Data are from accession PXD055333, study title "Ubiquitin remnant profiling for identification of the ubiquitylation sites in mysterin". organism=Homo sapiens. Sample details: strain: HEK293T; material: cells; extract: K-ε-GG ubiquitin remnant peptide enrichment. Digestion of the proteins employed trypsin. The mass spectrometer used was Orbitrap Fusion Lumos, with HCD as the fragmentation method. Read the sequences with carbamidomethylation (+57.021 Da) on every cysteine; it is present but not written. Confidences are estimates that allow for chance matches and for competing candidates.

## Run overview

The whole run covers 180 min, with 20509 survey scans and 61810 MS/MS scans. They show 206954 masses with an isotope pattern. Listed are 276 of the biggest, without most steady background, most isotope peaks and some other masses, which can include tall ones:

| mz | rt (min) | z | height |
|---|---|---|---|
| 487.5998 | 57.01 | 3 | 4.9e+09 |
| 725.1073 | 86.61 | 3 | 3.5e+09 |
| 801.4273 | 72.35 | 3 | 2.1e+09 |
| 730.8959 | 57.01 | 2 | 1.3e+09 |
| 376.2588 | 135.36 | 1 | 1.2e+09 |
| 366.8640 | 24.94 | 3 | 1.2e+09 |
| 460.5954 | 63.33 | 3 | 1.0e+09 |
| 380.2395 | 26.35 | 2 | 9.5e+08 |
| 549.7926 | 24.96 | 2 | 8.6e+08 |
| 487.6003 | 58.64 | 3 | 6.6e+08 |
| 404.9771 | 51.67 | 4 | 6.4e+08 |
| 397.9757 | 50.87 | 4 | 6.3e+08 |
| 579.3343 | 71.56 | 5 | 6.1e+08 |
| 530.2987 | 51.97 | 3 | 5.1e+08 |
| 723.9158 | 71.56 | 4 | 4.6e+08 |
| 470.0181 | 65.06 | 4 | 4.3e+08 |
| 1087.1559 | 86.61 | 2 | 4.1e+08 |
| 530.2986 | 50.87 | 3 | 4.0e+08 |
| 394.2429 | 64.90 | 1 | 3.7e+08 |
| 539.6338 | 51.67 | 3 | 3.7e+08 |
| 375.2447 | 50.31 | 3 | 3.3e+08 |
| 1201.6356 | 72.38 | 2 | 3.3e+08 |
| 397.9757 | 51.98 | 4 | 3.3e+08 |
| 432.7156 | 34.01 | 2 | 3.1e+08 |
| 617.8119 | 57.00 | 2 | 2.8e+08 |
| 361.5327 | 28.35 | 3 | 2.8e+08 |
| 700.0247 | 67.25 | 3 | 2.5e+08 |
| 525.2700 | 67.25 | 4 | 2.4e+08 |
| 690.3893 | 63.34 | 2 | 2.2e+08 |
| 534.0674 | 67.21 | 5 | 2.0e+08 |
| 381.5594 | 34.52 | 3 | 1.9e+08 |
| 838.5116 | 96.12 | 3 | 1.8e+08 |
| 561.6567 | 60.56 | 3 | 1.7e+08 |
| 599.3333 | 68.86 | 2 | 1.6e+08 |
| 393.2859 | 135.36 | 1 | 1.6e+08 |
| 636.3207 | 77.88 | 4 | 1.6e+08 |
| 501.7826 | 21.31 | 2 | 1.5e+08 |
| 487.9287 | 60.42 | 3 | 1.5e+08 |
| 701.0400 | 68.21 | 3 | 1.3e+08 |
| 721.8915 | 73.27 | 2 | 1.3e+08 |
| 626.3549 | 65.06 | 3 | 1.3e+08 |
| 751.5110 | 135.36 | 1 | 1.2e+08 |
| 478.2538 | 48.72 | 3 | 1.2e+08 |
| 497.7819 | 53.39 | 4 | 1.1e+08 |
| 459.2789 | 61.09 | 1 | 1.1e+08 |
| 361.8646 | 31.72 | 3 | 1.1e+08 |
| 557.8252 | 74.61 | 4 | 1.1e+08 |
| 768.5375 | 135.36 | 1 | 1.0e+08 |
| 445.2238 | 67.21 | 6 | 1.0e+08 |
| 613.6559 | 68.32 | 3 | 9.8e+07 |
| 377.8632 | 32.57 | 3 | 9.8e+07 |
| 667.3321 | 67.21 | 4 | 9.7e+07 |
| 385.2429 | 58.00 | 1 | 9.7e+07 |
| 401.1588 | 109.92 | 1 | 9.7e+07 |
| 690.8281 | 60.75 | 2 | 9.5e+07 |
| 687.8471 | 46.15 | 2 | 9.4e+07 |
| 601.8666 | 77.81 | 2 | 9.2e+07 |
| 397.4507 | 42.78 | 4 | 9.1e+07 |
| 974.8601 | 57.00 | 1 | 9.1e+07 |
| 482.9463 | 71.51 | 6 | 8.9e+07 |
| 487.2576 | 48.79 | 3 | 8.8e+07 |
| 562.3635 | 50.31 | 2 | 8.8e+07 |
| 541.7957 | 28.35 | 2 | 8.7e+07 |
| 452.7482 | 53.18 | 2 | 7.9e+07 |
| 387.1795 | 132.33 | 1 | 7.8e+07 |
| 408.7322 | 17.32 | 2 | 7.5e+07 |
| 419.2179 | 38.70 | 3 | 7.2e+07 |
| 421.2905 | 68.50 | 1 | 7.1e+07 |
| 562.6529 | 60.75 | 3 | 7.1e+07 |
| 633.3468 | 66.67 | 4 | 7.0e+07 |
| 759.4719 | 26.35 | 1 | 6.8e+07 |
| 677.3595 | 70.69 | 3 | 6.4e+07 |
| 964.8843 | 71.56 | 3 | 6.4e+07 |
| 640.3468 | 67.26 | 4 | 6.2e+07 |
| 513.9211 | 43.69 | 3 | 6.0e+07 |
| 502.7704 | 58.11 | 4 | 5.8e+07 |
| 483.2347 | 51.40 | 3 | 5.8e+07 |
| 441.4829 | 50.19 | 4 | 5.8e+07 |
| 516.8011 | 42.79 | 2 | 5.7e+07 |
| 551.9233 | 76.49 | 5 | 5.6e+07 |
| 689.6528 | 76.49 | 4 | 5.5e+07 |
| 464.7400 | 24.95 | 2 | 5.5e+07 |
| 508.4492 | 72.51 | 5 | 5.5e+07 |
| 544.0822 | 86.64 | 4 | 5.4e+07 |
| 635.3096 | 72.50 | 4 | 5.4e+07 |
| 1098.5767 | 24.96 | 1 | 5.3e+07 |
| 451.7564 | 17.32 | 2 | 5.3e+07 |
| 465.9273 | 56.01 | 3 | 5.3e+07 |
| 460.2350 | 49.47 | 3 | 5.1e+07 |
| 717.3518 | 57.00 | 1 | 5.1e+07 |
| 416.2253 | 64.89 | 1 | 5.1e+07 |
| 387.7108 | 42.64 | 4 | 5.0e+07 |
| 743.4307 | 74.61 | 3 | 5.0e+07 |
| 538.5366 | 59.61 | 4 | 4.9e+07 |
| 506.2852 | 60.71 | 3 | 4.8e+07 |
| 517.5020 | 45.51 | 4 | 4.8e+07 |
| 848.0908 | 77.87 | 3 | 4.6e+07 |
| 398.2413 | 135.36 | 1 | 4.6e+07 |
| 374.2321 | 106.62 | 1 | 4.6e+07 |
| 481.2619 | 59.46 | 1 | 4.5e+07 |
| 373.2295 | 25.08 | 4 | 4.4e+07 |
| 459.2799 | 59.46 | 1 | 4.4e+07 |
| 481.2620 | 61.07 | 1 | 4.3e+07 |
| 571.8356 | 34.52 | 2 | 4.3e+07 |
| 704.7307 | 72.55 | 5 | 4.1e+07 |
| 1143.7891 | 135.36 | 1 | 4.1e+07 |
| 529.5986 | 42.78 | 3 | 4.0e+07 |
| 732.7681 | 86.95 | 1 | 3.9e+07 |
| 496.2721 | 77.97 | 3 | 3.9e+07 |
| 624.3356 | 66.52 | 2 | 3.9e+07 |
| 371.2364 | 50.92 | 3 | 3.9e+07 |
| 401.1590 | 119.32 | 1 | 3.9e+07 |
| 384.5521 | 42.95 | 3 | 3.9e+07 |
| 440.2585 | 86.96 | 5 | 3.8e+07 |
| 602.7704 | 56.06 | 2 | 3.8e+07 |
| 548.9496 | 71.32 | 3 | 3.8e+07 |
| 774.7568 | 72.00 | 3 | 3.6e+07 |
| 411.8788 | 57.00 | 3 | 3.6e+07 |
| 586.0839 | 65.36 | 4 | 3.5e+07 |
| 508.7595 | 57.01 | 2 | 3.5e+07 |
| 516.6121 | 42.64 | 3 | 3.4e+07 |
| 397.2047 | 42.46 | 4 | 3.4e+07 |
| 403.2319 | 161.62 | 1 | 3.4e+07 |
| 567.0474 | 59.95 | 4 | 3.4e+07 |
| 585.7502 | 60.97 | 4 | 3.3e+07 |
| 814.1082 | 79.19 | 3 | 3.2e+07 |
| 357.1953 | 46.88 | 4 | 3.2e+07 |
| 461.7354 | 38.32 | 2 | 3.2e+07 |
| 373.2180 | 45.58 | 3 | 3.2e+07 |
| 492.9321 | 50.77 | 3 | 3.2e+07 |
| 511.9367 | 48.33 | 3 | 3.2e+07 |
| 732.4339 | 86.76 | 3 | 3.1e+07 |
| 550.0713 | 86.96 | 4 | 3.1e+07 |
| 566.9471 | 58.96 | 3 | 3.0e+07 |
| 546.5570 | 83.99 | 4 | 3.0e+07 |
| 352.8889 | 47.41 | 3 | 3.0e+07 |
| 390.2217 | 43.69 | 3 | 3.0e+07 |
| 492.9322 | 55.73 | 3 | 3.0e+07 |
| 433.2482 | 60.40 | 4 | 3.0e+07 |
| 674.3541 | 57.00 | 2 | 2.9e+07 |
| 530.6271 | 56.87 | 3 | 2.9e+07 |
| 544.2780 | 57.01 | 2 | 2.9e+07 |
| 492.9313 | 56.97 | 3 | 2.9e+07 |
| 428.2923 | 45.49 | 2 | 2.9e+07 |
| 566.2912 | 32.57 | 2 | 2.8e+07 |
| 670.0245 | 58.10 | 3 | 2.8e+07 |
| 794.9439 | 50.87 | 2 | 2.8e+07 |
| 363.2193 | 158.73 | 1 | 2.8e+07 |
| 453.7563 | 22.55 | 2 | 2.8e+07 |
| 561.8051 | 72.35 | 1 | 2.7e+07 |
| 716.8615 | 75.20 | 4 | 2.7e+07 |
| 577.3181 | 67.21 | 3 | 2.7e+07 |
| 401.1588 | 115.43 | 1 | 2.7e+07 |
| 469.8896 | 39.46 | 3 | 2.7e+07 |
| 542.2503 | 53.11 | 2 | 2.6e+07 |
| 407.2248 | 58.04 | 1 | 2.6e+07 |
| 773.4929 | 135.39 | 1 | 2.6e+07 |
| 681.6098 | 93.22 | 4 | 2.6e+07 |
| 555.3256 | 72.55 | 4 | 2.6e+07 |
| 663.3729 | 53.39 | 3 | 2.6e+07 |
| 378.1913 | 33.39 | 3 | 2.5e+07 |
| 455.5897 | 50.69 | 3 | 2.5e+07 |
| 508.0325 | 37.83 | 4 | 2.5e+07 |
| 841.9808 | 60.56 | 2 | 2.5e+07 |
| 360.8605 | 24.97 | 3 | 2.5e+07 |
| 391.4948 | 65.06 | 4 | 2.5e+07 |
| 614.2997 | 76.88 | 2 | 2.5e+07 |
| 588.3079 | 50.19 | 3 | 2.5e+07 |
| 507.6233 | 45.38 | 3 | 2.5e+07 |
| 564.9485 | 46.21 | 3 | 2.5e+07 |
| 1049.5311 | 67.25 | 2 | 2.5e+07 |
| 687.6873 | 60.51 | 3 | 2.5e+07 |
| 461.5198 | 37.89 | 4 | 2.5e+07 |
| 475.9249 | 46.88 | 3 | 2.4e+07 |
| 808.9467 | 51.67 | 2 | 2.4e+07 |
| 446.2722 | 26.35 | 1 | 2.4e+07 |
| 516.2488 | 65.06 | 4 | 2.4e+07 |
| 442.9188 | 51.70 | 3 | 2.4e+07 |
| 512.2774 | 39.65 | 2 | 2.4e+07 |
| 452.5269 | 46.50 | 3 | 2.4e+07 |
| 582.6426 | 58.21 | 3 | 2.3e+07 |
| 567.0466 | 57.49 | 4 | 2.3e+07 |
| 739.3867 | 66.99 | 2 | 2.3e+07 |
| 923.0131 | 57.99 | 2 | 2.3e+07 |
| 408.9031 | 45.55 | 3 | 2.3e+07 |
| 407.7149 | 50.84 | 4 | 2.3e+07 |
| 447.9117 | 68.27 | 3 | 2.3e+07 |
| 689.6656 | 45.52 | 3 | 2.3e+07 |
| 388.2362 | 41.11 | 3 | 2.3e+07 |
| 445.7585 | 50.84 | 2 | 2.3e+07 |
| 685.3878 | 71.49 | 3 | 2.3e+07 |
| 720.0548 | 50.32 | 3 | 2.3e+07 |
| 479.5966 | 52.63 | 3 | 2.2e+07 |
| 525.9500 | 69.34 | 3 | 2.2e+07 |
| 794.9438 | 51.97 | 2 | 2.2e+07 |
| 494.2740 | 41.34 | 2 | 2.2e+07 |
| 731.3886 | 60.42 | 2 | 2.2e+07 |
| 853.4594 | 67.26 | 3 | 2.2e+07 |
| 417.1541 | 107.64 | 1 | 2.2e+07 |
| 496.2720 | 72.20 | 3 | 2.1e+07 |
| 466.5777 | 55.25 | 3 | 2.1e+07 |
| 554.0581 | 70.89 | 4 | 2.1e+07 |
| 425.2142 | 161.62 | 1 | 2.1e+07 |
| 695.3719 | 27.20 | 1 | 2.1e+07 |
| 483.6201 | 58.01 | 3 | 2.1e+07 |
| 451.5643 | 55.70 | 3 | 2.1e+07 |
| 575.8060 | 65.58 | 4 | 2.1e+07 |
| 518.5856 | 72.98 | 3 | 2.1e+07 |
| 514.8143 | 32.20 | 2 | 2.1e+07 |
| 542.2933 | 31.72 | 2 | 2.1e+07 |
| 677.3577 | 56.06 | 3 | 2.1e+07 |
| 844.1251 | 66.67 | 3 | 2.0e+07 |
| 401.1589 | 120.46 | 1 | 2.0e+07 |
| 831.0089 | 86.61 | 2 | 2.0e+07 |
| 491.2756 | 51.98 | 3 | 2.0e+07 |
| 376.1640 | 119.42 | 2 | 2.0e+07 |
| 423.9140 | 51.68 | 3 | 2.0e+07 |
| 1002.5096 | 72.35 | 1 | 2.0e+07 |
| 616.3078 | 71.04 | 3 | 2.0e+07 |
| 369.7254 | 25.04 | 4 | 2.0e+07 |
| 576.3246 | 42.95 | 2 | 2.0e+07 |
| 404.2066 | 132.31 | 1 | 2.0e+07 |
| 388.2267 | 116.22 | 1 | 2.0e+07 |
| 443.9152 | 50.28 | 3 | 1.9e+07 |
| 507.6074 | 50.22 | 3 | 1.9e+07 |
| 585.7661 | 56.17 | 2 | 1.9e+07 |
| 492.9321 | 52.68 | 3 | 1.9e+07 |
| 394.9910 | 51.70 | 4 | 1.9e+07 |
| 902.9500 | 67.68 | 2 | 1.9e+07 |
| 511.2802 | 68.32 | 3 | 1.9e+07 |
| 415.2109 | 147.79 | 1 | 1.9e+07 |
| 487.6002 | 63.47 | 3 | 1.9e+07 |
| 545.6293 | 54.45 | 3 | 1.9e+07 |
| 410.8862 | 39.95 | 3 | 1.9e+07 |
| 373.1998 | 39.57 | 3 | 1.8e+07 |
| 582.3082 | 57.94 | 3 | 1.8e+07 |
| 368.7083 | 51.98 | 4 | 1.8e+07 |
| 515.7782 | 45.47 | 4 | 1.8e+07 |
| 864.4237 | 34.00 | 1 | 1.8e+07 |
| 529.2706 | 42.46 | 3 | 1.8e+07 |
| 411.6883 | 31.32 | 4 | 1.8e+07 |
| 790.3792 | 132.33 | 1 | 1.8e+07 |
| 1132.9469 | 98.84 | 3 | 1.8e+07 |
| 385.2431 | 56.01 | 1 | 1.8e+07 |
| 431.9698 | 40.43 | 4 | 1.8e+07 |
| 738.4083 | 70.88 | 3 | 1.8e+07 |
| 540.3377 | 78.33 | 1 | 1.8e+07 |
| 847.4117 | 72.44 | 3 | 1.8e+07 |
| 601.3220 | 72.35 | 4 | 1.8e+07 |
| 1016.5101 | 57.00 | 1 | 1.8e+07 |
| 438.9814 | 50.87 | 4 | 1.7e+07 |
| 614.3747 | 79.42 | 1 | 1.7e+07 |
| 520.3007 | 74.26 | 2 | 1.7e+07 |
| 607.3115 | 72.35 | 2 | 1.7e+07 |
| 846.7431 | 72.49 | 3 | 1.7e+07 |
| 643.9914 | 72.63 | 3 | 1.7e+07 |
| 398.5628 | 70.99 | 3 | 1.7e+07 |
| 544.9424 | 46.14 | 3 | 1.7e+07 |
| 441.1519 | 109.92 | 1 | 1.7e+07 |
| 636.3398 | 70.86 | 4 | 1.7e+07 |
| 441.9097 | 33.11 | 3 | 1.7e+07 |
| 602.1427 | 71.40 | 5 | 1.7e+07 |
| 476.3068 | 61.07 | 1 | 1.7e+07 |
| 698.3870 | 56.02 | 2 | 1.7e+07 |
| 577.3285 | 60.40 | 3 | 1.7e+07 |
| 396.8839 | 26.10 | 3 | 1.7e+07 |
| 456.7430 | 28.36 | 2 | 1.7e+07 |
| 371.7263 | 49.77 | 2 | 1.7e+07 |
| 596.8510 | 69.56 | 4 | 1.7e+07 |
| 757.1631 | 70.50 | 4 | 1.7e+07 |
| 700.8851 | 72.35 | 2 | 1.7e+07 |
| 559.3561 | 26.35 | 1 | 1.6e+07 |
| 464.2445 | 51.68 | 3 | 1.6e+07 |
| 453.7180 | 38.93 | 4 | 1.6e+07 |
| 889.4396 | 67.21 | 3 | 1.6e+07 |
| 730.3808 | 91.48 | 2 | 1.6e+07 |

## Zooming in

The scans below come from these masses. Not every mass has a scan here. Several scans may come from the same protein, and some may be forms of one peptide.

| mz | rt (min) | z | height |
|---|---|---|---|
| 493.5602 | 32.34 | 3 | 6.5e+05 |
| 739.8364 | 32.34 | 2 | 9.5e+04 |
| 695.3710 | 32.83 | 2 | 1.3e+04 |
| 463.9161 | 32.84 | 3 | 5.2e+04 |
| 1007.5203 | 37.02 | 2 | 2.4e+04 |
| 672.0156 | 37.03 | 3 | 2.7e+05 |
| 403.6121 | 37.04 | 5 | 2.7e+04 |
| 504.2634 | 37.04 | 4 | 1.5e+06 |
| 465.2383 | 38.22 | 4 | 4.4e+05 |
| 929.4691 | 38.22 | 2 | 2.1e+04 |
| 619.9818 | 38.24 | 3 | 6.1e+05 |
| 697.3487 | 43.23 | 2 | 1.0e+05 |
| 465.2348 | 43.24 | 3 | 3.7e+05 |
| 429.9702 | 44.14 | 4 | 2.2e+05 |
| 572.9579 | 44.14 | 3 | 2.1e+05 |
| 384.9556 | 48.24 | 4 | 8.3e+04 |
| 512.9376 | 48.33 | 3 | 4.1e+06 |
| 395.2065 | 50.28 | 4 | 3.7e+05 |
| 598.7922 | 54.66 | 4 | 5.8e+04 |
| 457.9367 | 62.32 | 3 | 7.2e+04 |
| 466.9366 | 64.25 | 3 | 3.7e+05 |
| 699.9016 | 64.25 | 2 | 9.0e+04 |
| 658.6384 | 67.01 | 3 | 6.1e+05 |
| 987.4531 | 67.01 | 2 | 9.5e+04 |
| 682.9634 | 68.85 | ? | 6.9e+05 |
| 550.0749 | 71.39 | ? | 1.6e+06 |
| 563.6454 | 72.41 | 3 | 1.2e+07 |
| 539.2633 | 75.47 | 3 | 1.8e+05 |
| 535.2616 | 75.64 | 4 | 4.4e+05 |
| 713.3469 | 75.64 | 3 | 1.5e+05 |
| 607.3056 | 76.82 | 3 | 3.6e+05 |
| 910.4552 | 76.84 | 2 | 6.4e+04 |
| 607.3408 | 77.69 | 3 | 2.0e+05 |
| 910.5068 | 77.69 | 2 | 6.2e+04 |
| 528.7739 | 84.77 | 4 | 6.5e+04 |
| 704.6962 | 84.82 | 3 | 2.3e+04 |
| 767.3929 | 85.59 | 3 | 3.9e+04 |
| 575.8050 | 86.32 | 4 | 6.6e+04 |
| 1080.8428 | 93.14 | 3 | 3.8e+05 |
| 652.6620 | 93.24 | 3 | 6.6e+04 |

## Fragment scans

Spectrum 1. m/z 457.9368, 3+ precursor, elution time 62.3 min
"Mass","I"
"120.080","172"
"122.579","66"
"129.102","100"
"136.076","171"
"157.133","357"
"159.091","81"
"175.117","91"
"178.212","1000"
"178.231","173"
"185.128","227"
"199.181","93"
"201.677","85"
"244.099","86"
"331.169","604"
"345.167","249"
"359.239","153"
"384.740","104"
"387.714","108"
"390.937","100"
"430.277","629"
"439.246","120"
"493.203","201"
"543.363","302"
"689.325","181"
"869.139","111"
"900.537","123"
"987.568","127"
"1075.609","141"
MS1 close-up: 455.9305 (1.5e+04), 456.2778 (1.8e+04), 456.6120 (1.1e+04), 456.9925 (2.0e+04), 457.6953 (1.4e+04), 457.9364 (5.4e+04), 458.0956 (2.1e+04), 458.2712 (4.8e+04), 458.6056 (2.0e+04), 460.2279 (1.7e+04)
Potential peptides: {"LALSSDK(+114.04)IAALR": "99%"}
Source protein: COMM domain-containing protein 8 (COMMD8, Q9NX08)
Peak annotations: 430.277: y4; 157.133: a2; 543.363: y5; 185.128: b2; 359.239: y3; 987.568: y8; 900.537: y7; 384.740: y6-NH3++; 175.117: y1

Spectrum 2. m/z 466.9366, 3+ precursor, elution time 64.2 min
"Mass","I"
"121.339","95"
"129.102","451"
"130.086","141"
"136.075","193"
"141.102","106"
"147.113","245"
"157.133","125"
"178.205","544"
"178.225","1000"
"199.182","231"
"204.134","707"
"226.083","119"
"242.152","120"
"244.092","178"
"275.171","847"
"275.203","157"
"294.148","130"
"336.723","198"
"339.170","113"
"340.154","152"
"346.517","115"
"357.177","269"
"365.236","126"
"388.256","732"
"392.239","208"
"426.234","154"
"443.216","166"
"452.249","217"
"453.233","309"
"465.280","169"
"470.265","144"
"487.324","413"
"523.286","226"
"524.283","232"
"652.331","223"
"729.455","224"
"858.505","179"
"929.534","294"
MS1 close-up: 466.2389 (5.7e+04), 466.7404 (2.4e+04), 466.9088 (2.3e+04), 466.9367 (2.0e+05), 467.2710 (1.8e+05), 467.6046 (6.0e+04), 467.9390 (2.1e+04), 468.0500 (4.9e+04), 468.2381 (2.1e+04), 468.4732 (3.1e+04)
Potential peptides: {"QDLLAEK(+114.04)VLAGK": "99%"}
Source protein: Guanine nucleotide-binding protein G(s) subunit alpha isoforms short (GNAS, P63092)
Peak annotations: 275.171: y3; 388.256: y4; 204.134: y2; 129.102: y1-H2O; 487.324: y5; 453.233: b4-NH3; 929.534: y8; 357.177: b3; 147.113: y1; 523.286: b5-H2O; 729.455: y6; 652.331: b6-H2O; 452.249: b4-H2O; 858.505: y7; 244.092: b2; 465.280: y8++; 340.154: b3-NH3; 470.265: b4; 130.086: y1-NH3; 365.236: y6++; 242.152: internal LAG; 226.083: b2-H2O; 339.170: b3-H2O

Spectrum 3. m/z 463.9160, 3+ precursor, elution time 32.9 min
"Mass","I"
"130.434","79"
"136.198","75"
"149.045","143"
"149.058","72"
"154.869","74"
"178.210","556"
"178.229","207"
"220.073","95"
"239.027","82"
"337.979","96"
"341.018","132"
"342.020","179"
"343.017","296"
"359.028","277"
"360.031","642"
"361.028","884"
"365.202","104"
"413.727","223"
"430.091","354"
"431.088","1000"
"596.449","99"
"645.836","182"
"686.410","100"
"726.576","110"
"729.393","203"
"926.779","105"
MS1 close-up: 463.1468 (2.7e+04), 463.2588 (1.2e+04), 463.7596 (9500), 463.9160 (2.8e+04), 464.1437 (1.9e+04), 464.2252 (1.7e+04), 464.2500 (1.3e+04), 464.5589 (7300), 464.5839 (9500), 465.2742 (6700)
Potential peptides: {"VVSFMPGLHFQK": "90%"}
Source protein: Protein FAM186A (FAM186A, A6NE01)
Peak annotations: 413.727: y7++; 729.393: y6; 645.836: y11++; 365.202: y6++

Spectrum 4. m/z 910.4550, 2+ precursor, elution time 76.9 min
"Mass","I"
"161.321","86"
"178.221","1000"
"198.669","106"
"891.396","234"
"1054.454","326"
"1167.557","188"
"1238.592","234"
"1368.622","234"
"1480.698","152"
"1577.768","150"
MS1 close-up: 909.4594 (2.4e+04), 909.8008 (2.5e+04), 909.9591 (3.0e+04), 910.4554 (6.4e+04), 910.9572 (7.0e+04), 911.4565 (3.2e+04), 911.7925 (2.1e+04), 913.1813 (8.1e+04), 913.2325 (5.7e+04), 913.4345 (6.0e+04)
Potential peptides: {"K(+114.04)PLEALYGYDYFAR": "90%"}
Source protein: Serine hydrolase BPHL (BPHL, Q86WA6)
Peak annotations: 1054.454: y8; 1238.592: y10; 891.396: y7; 1167.557: y9; 1480.698: y12; 1577.768: y13

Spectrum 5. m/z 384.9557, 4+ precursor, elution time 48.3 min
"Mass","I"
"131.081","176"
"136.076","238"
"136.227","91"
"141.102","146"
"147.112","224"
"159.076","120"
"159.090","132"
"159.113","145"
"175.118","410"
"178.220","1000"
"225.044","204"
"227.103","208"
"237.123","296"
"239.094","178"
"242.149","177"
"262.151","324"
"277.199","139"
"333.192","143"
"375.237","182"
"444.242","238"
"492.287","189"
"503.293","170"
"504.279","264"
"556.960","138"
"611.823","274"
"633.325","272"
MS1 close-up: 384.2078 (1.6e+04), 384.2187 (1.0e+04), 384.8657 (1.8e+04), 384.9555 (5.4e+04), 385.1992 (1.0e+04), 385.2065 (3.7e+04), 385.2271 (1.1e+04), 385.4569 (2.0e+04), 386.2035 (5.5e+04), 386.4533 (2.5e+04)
Potential peptides: {"ASVKEFK(+114.04)EEISR": "65%", "ASVK(+114.04)EFKEEISR": "35%"}
Too few site-determining ions to place the modification firmly.
Source protein: Ubiquilin-4 (UBQLN4, Q9NRR5)
Peak annotations (best match): 175.118: y1; 262.151: y2; 633.325: y5; 504.279: y4; 444.242: b7-NH3++; 375.237: y3; 131.081: a2; 159.076: b2

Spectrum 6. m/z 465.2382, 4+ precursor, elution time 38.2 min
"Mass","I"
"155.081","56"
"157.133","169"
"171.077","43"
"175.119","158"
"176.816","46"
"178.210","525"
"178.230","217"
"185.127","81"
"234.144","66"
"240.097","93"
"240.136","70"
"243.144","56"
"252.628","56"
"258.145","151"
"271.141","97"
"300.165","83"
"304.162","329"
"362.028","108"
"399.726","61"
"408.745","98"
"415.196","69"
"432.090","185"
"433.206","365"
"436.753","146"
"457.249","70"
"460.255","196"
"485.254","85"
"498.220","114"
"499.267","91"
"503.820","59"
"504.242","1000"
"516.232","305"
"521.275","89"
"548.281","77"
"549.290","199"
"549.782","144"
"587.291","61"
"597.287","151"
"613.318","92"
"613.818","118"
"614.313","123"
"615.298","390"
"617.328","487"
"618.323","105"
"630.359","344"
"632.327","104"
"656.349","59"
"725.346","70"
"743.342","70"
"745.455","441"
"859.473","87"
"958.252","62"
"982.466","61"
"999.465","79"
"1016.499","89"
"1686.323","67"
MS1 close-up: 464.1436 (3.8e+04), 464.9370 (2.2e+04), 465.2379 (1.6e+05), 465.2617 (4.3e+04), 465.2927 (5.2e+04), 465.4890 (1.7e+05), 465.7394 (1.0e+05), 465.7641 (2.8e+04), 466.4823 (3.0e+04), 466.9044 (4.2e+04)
Potential peptides: {"KEEEVQQQK(+114.04)LAEER": "98%"}
Source protein: FAS-associated factor 2 (FAF2, Q96CS3)
Peak annotations: 504.242: y4; 617.328: y5; 615.298: b5; 433.206: y3; 304.162: y2; 516.232: b4; 549.290: y8-H2O++; 157.133: internal LA-CO; 175.119: y1; 597.287: b5-H2O; 258.145: b2; 549.782: y8-NH3++; 613.818: y9-NH3++; 498.220: b4-H2O; 613.318: y9-H2O++; 499.267: internal QQK(+114.04); 859.473: y6; 485.254: y7-H2O++; 300.165: y5-H2O++; 185.127: internal LA; 999.465: b8; 240.136: b2-H2O; 725.346: b6-H2O; 415.196: y3-H2O; 252.628: y4++

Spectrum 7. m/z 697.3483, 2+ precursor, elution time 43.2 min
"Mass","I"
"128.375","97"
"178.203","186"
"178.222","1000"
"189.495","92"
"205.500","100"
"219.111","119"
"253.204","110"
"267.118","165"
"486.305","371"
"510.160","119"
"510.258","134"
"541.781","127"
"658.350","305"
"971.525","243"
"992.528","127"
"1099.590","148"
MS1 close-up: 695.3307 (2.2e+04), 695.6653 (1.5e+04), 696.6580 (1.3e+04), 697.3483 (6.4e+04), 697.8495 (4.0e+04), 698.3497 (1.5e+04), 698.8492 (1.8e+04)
Potential peptides: {"YMQAK(+114.04)GDPITR": "90%"}
Source protein: Pogo transposable element with KRAB domain (POGK, Q9P215)
Peak annotations: 486.305: y4; 658.350: y6; 971.525: y8; 267.118: a2; 1099.590: y9; 541.781: y9-NH3++

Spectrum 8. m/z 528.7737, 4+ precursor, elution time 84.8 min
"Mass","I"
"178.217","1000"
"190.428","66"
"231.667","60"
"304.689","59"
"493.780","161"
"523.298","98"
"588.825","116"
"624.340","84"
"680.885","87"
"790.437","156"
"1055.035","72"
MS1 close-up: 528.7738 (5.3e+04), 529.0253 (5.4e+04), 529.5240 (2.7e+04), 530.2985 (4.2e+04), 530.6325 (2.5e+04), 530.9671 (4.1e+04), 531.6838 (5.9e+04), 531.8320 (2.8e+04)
Potential peptides: {"ENTYPFLAMIMLK(+114.04)DRR": "90%"}
Source protein: FAS-associated factor 2 (FAF2, Q96CS3)
Peak annotations: 588.825: y8++; 523.298: y7++; 680.885: y10++; 624.340: y9++

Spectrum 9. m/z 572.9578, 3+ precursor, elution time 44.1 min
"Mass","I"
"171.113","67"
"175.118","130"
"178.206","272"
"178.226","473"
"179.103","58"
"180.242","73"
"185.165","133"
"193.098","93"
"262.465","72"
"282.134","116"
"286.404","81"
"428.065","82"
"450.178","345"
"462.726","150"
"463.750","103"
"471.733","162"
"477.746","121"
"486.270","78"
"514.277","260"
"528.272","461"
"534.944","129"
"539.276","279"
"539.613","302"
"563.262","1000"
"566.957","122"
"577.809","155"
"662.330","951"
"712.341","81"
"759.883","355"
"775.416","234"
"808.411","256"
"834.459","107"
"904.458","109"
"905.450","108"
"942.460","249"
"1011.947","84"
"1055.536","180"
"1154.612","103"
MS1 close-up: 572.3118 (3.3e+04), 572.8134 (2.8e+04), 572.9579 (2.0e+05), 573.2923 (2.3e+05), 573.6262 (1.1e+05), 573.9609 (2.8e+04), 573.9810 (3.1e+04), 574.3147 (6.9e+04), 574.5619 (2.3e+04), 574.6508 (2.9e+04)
Potential peptides: {"TPK(+114.04)DKEEIVICDR": "65%", "TPKDK(+114.04)EEIVICDR": "30%"}
Too few site-determining ions to place the modification firmly.
Source protein: Ubiquilin-4 (UBQLN4, Q9NRR5)
Peak annotations (best match): 563.262: y4; 662.330: y5; 528.272: b8++; 759.883: y11++; 450.178: y3; 539.613: y12+++ isotope; 539.276: y12+++; 808.411: y12++; 942.460: b7; 775.416: y6; 1055.536: b8; 471.733: b7++; 577.809: b9++; 462.726: b7-H2O++; 175.118: y1; 566.957: precursor-H2O+++; 282.134: y4++; 904.458: y7; 1154.612: b9; 486.270: internal K(+114.04)DK; 171.113: a2

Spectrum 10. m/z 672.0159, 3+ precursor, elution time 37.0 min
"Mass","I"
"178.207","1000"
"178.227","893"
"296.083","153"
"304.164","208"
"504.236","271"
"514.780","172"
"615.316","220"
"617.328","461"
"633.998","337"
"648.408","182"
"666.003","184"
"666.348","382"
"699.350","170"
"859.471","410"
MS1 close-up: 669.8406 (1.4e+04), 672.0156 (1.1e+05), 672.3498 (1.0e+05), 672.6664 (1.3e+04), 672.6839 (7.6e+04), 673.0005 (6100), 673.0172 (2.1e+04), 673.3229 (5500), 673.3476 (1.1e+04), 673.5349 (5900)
Relative to scan 6, this peptide measures about 156.10 Da heavier. Shared peaks include scan 6's y2, y4, y5 and y6.
Potential peptides: {"RKEEEVQQQK(+114.04)LAEER": "85%"}
Source protein: FAS-associated factor 2 (FAF2, Q96CS3)
Peak annotations: 617.328: y5; 859.471: y6; 666.348: precursor-NH3+++; 504.236: y4; 304.164: y2; 666.003: precursor-H2O+++; 699.350: b10++

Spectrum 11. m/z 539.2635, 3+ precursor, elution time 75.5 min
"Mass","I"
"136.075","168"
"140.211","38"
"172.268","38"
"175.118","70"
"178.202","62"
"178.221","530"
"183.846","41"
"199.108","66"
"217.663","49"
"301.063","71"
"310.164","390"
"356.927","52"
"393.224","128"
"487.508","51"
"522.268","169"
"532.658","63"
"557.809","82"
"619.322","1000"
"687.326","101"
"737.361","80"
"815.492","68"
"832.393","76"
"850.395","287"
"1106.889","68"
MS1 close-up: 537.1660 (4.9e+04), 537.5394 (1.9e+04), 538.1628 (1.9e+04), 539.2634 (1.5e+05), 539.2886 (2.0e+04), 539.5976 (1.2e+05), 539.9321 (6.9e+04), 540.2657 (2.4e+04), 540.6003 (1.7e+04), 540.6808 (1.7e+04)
Potential peptides: {"SK(+114.04)IEDYFPEFAR": "99%"}
Source protein: Guanine nucleotide-binding protein G(s) subunit alpha isoforms short (GNAS, P63092)
Peak annotations: 619.322: y5; 310.164: y5++; 850.395: b6; 522.268: y4; 136.075: Y immonium; 393.224: y3; 687.326: b5; 832.393: b6-H2O; 175.118: y1

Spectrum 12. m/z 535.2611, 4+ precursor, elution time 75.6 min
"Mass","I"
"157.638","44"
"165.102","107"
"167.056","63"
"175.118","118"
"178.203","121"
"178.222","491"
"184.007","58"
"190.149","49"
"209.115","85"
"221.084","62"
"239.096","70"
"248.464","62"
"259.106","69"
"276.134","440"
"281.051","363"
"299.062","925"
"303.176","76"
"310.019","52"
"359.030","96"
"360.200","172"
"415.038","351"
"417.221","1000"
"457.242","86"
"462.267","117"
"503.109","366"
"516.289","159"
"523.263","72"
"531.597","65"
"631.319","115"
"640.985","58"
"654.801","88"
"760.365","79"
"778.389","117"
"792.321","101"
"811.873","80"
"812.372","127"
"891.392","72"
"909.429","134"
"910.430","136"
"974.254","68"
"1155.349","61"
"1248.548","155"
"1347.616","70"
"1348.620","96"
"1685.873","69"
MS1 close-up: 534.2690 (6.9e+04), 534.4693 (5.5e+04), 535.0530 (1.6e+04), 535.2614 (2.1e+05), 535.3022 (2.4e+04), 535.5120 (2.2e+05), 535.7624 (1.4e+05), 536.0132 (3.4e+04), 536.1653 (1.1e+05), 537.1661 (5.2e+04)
Potential peptides: {"FQVDK(+114.04)VNFHMFDVGGQR": "99%"}
Source protein: Guanine nucleotide-binding protein G(s) subunit alpha isoforms short (GNAS, P63092) (or a close relative)
Peak annotations: 417.221: y4; 276.134: b2; 360.200: y3; 516.289: y5; 910.430: y8 isotope; 909.429: y8; 812.372: b12++ isotope; 175.118: y1; 778.389: y7; 631.319: y6; 457.242: internal VDK(+114.04); 209.115: y4++; 811.873: b12++; 760.365: y7-H2O; 303.176: y2; 259.106: b2-NH3

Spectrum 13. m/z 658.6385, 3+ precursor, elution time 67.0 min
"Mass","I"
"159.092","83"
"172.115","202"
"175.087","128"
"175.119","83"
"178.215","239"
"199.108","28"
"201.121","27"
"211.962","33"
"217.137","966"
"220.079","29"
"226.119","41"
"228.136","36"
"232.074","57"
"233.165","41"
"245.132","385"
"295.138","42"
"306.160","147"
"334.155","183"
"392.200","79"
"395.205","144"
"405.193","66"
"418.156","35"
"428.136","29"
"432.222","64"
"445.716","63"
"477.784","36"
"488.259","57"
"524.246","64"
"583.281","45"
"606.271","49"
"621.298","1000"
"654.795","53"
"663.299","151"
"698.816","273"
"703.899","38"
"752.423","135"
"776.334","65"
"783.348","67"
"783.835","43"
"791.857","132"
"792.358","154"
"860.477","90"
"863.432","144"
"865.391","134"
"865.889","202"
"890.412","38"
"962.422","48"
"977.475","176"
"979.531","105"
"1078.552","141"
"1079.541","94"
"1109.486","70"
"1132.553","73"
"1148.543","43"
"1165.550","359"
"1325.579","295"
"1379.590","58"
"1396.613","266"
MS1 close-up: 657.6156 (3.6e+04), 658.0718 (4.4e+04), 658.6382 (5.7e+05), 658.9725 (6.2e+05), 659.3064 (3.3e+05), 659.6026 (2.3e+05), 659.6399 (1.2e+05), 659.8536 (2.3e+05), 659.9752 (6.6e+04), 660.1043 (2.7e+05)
Potential peptides: {"MLFWACSTNK(+114.04)PEGYR": "99%"}
Source protein: FAS-associated factor 2 (FAF2, Q96CS3)
Peak annotations: 621.298: y5; 217.137: a2; 245.132: b2; 1165.550: y9; 1325.579: y10; 698.816: y11++; 865.889: y13++ isotope; 334.155: internal FW; 977.475: y7; 792.358: y12++ isotope; 663.299: y10++; 306.160: internal FW-CO; 395.205: y3; 863.432: y6; 865.391: y13++; 791.857: y12++; 159.092: W immonium; 175.119: y1; 392.200: b3; 783.348: y12-NH3++; 405.193: internal FWA; 432.222: y6++; 524.246: y4; 1379.590: y11-NH3; 232.074: internal AC; 583.281: y9++; 418.156: internal WAC

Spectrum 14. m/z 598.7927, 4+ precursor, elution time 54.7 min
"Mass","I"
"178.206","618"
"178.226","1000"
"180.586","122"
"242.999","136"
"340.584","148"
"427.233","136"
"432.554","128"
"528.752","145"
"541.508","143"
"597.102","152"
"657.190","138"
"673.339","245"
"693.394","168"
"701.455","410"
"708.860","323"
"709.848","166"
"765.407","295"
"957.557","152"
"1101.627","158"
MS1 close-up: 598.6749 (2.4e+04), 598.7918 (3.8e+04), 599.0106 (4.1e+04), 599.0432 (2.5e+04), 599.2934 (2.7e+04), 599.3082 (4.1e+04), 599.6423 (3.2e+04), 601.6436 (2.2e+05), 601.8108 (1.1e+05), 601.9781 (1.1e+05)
Potential peptides: {"QQQDEAYLASLRADQEK(+114.04)ER": "60%"}
Source protein: FAS-associated factor 2 (FAF2, Q96CS3), if the peptide is right
Peak annotations: 708.860: y11++; 765.407: y12++; 673.339: y10++

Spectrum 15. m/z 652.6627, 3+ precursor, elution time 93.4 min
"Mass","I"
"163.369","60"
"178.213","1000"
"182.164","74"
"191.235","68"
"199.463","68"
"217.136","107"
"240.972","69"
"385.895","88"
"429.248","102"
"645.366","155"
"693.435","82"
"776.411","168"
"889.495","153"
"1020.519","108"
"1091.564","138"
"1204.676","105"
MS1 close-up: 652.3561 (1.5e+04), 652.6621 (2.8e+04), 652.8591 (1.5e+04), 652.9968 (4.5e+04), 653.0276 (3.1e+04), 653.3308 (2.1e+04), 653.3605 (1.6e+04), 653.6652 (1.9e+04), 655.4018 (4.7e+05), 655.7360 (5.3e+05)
Potential peptides: {"ENTYPFLAMIMLK(+114.04)DR": "90%"}
Source protein: FAS-associated factor 2 (FAF2, Q96CS3)
Peak annotations: 776.411: y5; 645.366: y4; 889.495: y6; 1091.564: y8; 1020.519: y7; 1204.676: y9; 429.248: internal PFLA

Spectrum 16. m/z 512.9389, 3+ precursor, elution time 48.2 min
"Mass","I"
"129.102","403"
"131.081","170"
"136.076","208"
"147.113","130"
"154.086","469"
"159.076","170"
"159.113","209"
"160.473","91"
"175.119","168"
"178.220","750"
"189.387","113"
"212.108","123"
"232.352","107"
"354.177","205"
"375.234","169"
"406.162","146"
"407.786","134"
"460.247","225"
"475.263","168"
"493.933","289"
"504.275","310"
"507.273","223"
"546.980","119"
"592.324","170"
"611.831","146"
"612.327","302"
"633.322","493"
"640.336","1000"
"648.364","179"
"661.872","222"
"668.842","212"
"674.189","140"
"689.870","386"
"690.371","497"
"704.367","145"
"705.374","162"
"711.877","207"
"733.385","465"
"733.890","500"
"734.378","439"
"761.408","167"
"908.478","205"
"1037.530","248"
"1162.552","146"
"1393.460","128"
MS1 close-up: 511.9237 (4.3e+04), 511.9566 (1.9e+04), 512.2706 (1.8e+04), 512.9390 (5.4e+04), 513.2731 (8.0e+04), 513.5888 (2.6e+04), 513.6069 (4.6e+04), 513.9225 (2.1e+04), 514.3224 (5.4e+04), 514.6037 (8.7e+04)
Potential peptides: {"ASVK(+114.04)EFKEEISR": "99%"}
Source protein: Ubiquilin-4 (UBQLN4, Q9NRR5)
Peak annotations: 640.336: y9++; 733.890: y11++ isotope; 690.371: y10++ isotope; 633.322: y5; 733.385: y11++; 689.870: y10++; 504.275: y4; 1037.530: y8; 460.247: y10+++; 507.273: precursor-NH3+++; 908.478: y7; 131.081: a2; 159.076: b2; 375.234: y3; 175.119: y1; 761.408: y6; 1162.552: b9

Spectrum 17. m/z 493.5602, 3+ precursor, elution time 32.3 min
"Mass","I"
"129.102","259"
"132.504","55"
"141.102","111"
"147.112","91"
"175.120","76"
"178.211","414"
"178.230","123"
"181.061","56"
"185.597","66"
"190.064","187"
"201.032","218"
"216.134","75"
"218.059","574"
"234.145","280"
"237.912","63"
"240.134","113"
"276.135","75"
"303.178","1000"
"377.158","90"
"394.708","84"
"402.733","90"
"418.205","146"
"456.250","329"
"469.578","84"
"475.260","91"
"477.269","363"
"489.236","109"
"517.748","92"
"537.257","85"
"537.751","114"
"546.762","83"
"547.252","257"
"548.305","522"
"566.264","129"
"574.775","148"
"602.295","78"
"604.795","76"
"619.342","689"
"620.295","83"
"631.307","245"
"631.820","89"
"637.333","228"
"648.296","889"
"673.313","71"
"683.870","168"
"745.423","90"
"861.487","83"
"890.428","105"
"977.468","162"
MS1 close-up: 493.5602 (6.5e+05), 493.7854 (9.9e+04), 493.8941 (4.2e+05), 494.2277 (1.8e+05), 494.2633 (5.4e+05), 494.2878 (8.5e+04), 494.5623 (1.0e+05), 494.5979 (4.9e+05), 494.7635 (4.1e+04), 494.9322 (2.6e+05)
Potential peptides: {"GCLGNSK(+114.04)TEDQR": "99%"}
Source protein: Guanine nucleotide-binding protein G(s) subunit alpha isoforms short (GNAS, P63092)
Peak annotations: 303.178: y2; 648.296: y5; 218.059: b2; 547.252: y4; 631.307: y10++; 190.064: a2; 977.468: y7; 574.775: y9++; 418.205: y3; 566.264: y9-NH3++; 537.751: y8-NH3++; 489.236: y7++; 890.428: y6; 537.257: y8-H2O++; 175.120: y1

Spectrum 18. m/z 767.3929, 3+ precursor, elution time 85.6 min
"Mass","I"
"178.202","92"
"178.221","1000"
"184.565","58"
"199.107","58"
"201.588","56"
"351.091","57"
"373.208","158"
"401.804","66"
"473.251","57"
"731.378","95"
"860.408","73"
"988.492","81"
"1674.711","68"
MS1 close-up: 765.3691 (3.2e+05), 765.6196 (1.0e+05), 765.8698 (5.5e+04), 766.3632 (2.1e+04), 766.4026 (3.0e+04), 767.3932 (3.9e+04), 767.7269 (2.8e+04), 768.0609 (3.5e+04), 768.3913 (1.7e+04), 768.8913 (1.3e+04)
Potential peptides: {"EAMQLK(+114.04)ALEIAQEMNIPEK": "60%"}
Source protein: Pogo transposable element with KRAB domain (POGK, Q9P215), if the peptide is right
Peak annotations: 373.208: y3; 731.378: y6; 988.492: y8; 860.408: y7

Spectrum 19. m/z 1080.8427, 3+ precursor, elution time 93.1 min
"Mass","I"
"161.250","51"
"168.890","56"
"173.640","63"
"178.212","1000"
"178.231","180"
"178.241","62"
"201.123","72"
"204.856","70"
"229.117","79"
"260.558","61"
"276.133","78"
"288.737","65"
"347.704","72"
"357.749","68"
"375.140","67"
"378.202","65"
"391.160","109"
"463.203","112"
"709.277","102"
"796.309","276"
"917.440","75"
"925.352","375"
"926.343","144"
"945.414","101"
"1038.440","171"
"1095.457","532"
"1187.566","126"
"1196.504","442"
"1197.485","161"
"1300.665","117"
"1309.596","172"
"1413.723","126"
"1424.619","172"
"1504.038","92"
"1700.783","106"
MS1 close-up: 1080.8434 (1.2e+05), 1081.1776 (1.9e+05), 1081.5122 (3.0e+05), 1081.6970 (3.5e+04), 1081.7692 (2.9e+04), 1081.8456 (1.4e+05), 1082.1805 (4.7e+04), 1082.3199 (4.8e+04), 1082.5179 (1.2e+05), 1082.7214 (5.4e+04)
Potential peptides: {"DLTQEQTEK(+114.04)LLQFQDLTGIESMDQCR": "99%"}
Source protein: FAS-associated factor 2 (FAF2, Q96CS3)
Peak annotations: 1095.457: y9; 1196.504: y10; 925.352: y7; 796.309: y6; 1309.596: y11; 1424.619: y12; 1038.440: y8; 1187.566: b9; 1413.723: b11; 391.160: internal FQD; 709.277: y5; 945.414: b8; 229.117: b2; 276.133: internal QF; 201.123: a2

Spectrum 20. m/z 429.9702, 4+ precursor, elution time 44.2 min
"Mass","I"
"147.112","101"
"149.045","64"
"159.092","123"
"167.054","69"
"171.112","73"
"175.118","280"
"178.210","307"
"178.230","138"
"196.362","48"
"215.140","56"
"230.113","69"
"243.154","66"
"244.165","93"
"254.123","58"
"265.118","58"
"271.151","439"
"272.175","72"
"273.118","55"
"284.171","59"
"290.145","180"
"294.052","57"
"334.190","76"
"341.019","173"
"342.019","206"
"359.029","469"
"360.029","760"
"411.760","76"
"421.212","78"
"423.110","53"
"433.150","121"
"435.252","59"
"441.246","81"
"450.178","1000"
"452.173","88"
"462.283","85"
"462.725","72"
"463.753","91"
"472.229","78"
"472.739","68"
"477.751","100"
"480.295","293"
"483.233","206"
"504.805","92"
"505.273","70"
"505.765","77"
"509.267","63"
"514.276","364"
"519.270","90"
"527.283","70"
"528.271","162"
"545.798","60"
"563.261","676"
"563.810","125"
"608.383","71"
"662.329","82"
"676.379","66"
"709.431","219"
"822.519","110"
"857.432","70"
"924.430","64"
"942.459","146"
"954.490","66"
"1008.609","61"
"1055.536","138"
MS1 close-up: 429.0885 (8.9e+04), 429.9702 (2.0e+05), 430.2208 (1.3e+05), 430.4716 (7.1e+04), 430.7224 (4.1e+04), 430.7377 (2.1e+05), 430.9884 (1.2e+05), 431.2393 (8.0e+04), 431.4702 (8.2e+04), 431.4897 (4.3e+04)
Potential peptides: {"TPK(+114.04)DKEEIVICDR": "70%", "TPKDK(+114.04)EEIVICDR": "30%"}
Too few site-determining ions to place the modification firmly.
Source protein: Ubiquilin-4 (UBQLN4, Q9NRR5)
Peak annotations (best match): 450.178: y3; 563.261: y4; 175.118: y1; 290.145: y2; 528.271: b8++; 942.459: b7; 1055.536: b8; 433.150: y3-NH3; 519.270: b8-H2O++; 662.329: y5; 441.246: b3; 171.112: a2; 462.725: b7-H2O++; 273.118: y2-NH3
Further peaks fit a co-eluting peptide: RNPDTQWITKPVHK/4 at m/z 430.74, with 147.112: y1; 271.151: b2; 284.171: y2; 480.295: y4; 483.233: b4; 608.383: y5; 709.431: y6; 822.519: y7

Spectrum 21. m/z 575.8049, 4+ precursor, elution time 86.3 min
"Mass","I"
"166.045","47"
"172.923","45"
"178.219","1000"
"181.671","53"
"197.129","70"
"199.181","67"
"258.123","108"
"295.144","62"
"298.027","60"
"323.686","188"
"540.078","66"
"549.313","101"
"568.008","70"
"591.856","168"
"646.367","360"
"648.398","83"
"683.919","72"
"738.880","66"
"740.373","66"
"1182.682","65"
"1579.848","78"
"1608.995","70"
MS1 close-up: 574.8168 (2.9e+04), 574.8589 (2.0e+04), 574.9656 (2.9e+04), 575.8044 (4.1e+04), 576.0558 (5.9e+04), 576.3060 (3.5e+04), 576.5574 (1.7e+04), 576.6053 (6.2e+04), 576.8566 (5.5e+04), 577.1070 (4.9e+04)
Potential peptides: {"AWLK(+114.04)EHVEPVFGFPQFVR": "60%"}
Source protein: Ribonuclease H2 subunit A (RNASEH2A, O75792), if the peptide is right
Peak annotations: 646.367: y5; 323.686: y5++; 258.123: b2; 549.313: y4

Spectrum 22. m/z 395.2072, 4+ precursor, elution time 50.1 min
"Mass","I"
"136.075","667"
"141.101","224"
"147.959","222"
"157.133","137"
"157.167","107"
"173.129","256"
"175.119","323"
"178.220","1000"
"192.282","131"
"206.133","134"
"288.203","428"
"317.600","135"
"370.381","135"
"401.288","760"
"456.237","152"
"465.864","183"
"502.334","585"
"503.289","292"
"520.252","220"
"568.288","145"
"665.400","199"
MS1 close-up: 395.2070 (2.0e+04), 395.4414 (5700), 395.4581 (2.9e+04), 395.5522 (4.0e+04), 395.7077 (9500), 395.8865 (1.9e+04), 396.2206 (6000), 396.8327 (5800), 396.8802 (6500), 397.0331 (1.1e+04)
Potential peptides: not identified

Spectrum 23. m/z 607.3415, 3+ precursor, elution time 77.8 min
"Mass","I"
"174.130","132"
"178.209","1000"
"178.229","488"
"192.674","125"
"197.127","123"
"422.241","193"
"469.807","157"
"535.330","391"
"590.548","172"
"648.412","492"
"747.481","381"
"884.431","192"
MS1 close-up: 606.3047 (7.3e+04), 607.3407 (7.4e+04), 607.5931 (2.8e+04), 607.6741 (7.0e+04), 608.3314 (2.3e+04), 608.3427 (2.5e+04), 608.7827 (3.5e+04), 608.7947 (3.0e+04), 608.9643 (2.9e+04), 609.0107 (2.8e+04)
Potential peptides: {"FK(+114.04)AQQDQLVLIFAGK": "90%"}
Source protein: Ubiquilin-4 (UBQLN4, Q9NRR5)
Peak annotations: 648.412: y6; 535.330: y5; 747.481: y7; 422.241: y4

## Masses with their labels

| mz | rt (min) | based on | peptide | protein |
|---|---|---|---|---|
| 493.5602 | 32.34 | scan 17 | GCLGNSK(+114.04)TEDQR | GNAS |
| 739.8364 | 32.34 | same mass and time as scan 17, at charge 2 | GCLGNSK(+114.04)TEDQR | GNAS |
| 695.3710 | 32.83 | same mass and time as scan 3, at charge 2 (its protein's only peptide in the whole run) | VVSFMPGLHFQK | FAM186A (rests on one peptide) |
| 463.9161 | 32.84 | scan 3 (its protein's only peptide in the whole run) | VVSFMPGLHFQK | FAM186A (rests on one peptide) |
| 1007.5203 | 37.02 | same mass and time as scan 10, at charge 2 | RKEEEVQQQK(+114.04)LAEER | FAF2 |
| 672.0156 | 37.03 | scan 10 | RKEEEVQQQK(+114.04)LAEER | FAF2 |
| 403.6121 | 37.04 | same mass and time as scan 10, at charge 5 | RKEEEVQQQK(+114.04)LAEER | FAF2 |
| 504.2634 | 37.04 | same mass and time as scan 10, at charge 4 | RKEEEVQQQK(+114.04)LAEER | FAF2 |
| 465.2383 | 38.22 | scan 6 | KEEEVQQQK(+114.04)LAEER | FAF2 |
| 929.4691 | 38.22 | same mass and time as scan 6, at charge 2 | KEEEVQQQK(+114.04)LAEER | FAF2 |
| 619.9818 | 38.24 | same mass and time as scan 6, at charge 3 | KEEEVQQQK(+114.04)LAEER | FAF2 |
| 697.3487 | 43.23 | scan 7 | YMQAK(+114.04)GDPITR | POGK |
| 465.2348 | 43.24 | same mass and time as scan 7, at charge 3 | YMQAK(+114.04)GDPITR | POGK |
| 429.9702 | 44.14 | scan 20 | TPK(+114.04)DKEEIVICDR (site uncertain) | UBQLN4 |
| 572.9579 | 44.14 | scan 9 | TPK(+114.04)DKEEIVICDR (site uncertain) | UBQLN4 |
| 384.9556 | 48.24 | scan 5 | ASVKEFK(+114.04)EEISR (site uncertain) | UBQLN4 |
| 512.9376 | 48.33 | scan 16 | ASVK(+114.04)EFKEEISR | UBQLN4 |
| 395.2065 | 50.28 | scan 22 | unknown | - |
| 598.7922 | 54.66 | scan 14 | QQQDEAYLASLRADQEK(+114.04)ER (uncertain) | FAF2, if the peptide is right |
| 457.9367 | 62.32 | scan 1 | LALSSDK(+114.04)IAALR | COMMD8 |
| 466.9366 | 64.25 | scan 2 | QDLLAEK(+114.04)VLAGK | GNAS |
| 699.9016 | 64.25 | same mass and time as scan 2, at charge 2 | QDLLAEK(+114.04)VLAGK | GNAS |
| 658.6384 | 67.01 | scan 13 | MLFWACSTNK(+114.04)PEGYR | FAF2 |
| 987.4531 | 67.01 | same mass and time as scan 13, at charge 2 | MLFWACSTNK(+114.04)PEGYR | FAF2 |
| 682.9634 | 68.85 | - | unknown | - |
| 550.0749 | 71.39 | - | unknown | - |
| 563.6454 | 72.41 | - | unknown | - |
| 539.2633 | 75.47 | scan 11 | SK(+114.04)IEDYFPEFAR | GNAS |
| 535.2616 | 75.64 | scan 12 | FQVDK(+114.04)VNFHMFDVGGQR | GNAS (or a close relative) |
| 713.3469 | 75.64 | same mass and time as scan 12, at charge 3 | FQVDK(+114.04)VNFHMFDVGGQR | GNAS (or a close relative) |
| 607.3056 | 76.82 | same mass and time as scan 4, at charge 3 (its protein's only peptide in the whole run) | K(+114.04)PLEALYGYDYFAR | BPHL (rests on one peptide) |
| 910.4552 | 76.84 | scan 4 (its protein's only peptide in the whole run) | K(+114.04)PLEALYGYDYFAR | BPHL (rests on one peptide) |
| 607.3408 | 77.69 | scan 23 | FK(+114.04)AQQDQLVLIFAGK | UBQLN4 |
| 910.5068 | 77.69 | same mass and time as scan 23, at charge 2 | FK(+114.04)AQQDQLVLIFAGK | UBQLN4 |
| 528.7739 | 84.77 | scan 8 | ENTYPFLAMIMLK(+114.04)DRR | FAF2 |
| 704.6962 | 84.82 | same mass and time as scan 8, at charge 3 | ENTYPFLAMIMLK(+114.04)DRR | FAF2 |
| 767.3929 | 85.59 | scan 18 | EAMQLK(+114.04)ALEIAQEMNIPEK (uncertain) | POGK, if the peptide is right |
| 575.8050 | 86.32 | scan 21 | AWLK(+114.04)EHVEPVFGFPQFVR (uncertain) | RNASEH2A, if the peptide is right |
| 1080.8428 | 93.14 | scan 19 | DLTQEQTEK(+114.04)LLQFQDLTGIESMDQCR | FAF2 |
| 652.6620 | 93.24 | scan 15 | ENTYPFLAMIMLK(+114.04)DR | FAF2 |

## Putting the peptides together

- Scans 2, 11, 12 and 17: 4 peptides of Guanine nucleotide-binding protein G(s) subunit alpha isoforms short (GNAS, P63092). These scans cover residues 2-13, 212-228 and 294-317 of its 394 residues. 1 of the peptides could also come from a close relative.
- Scans 5, 9, 16, 20 and 23: 3 peptides of Ubiquilin-4 (UBQLN4, Q9NRR5). These scans cover residues 19-43 and 45-59 of its 601 residues.
- Scans 6, 8, 10, 13, 15 and 19: 6 peptides of FAS-associated factor 2 (FAF2, Q96CS3). These scans cover residues 8-33, 206-220, 227-242 and 320-334 of its 445 residues. Scan 14 may belong here too.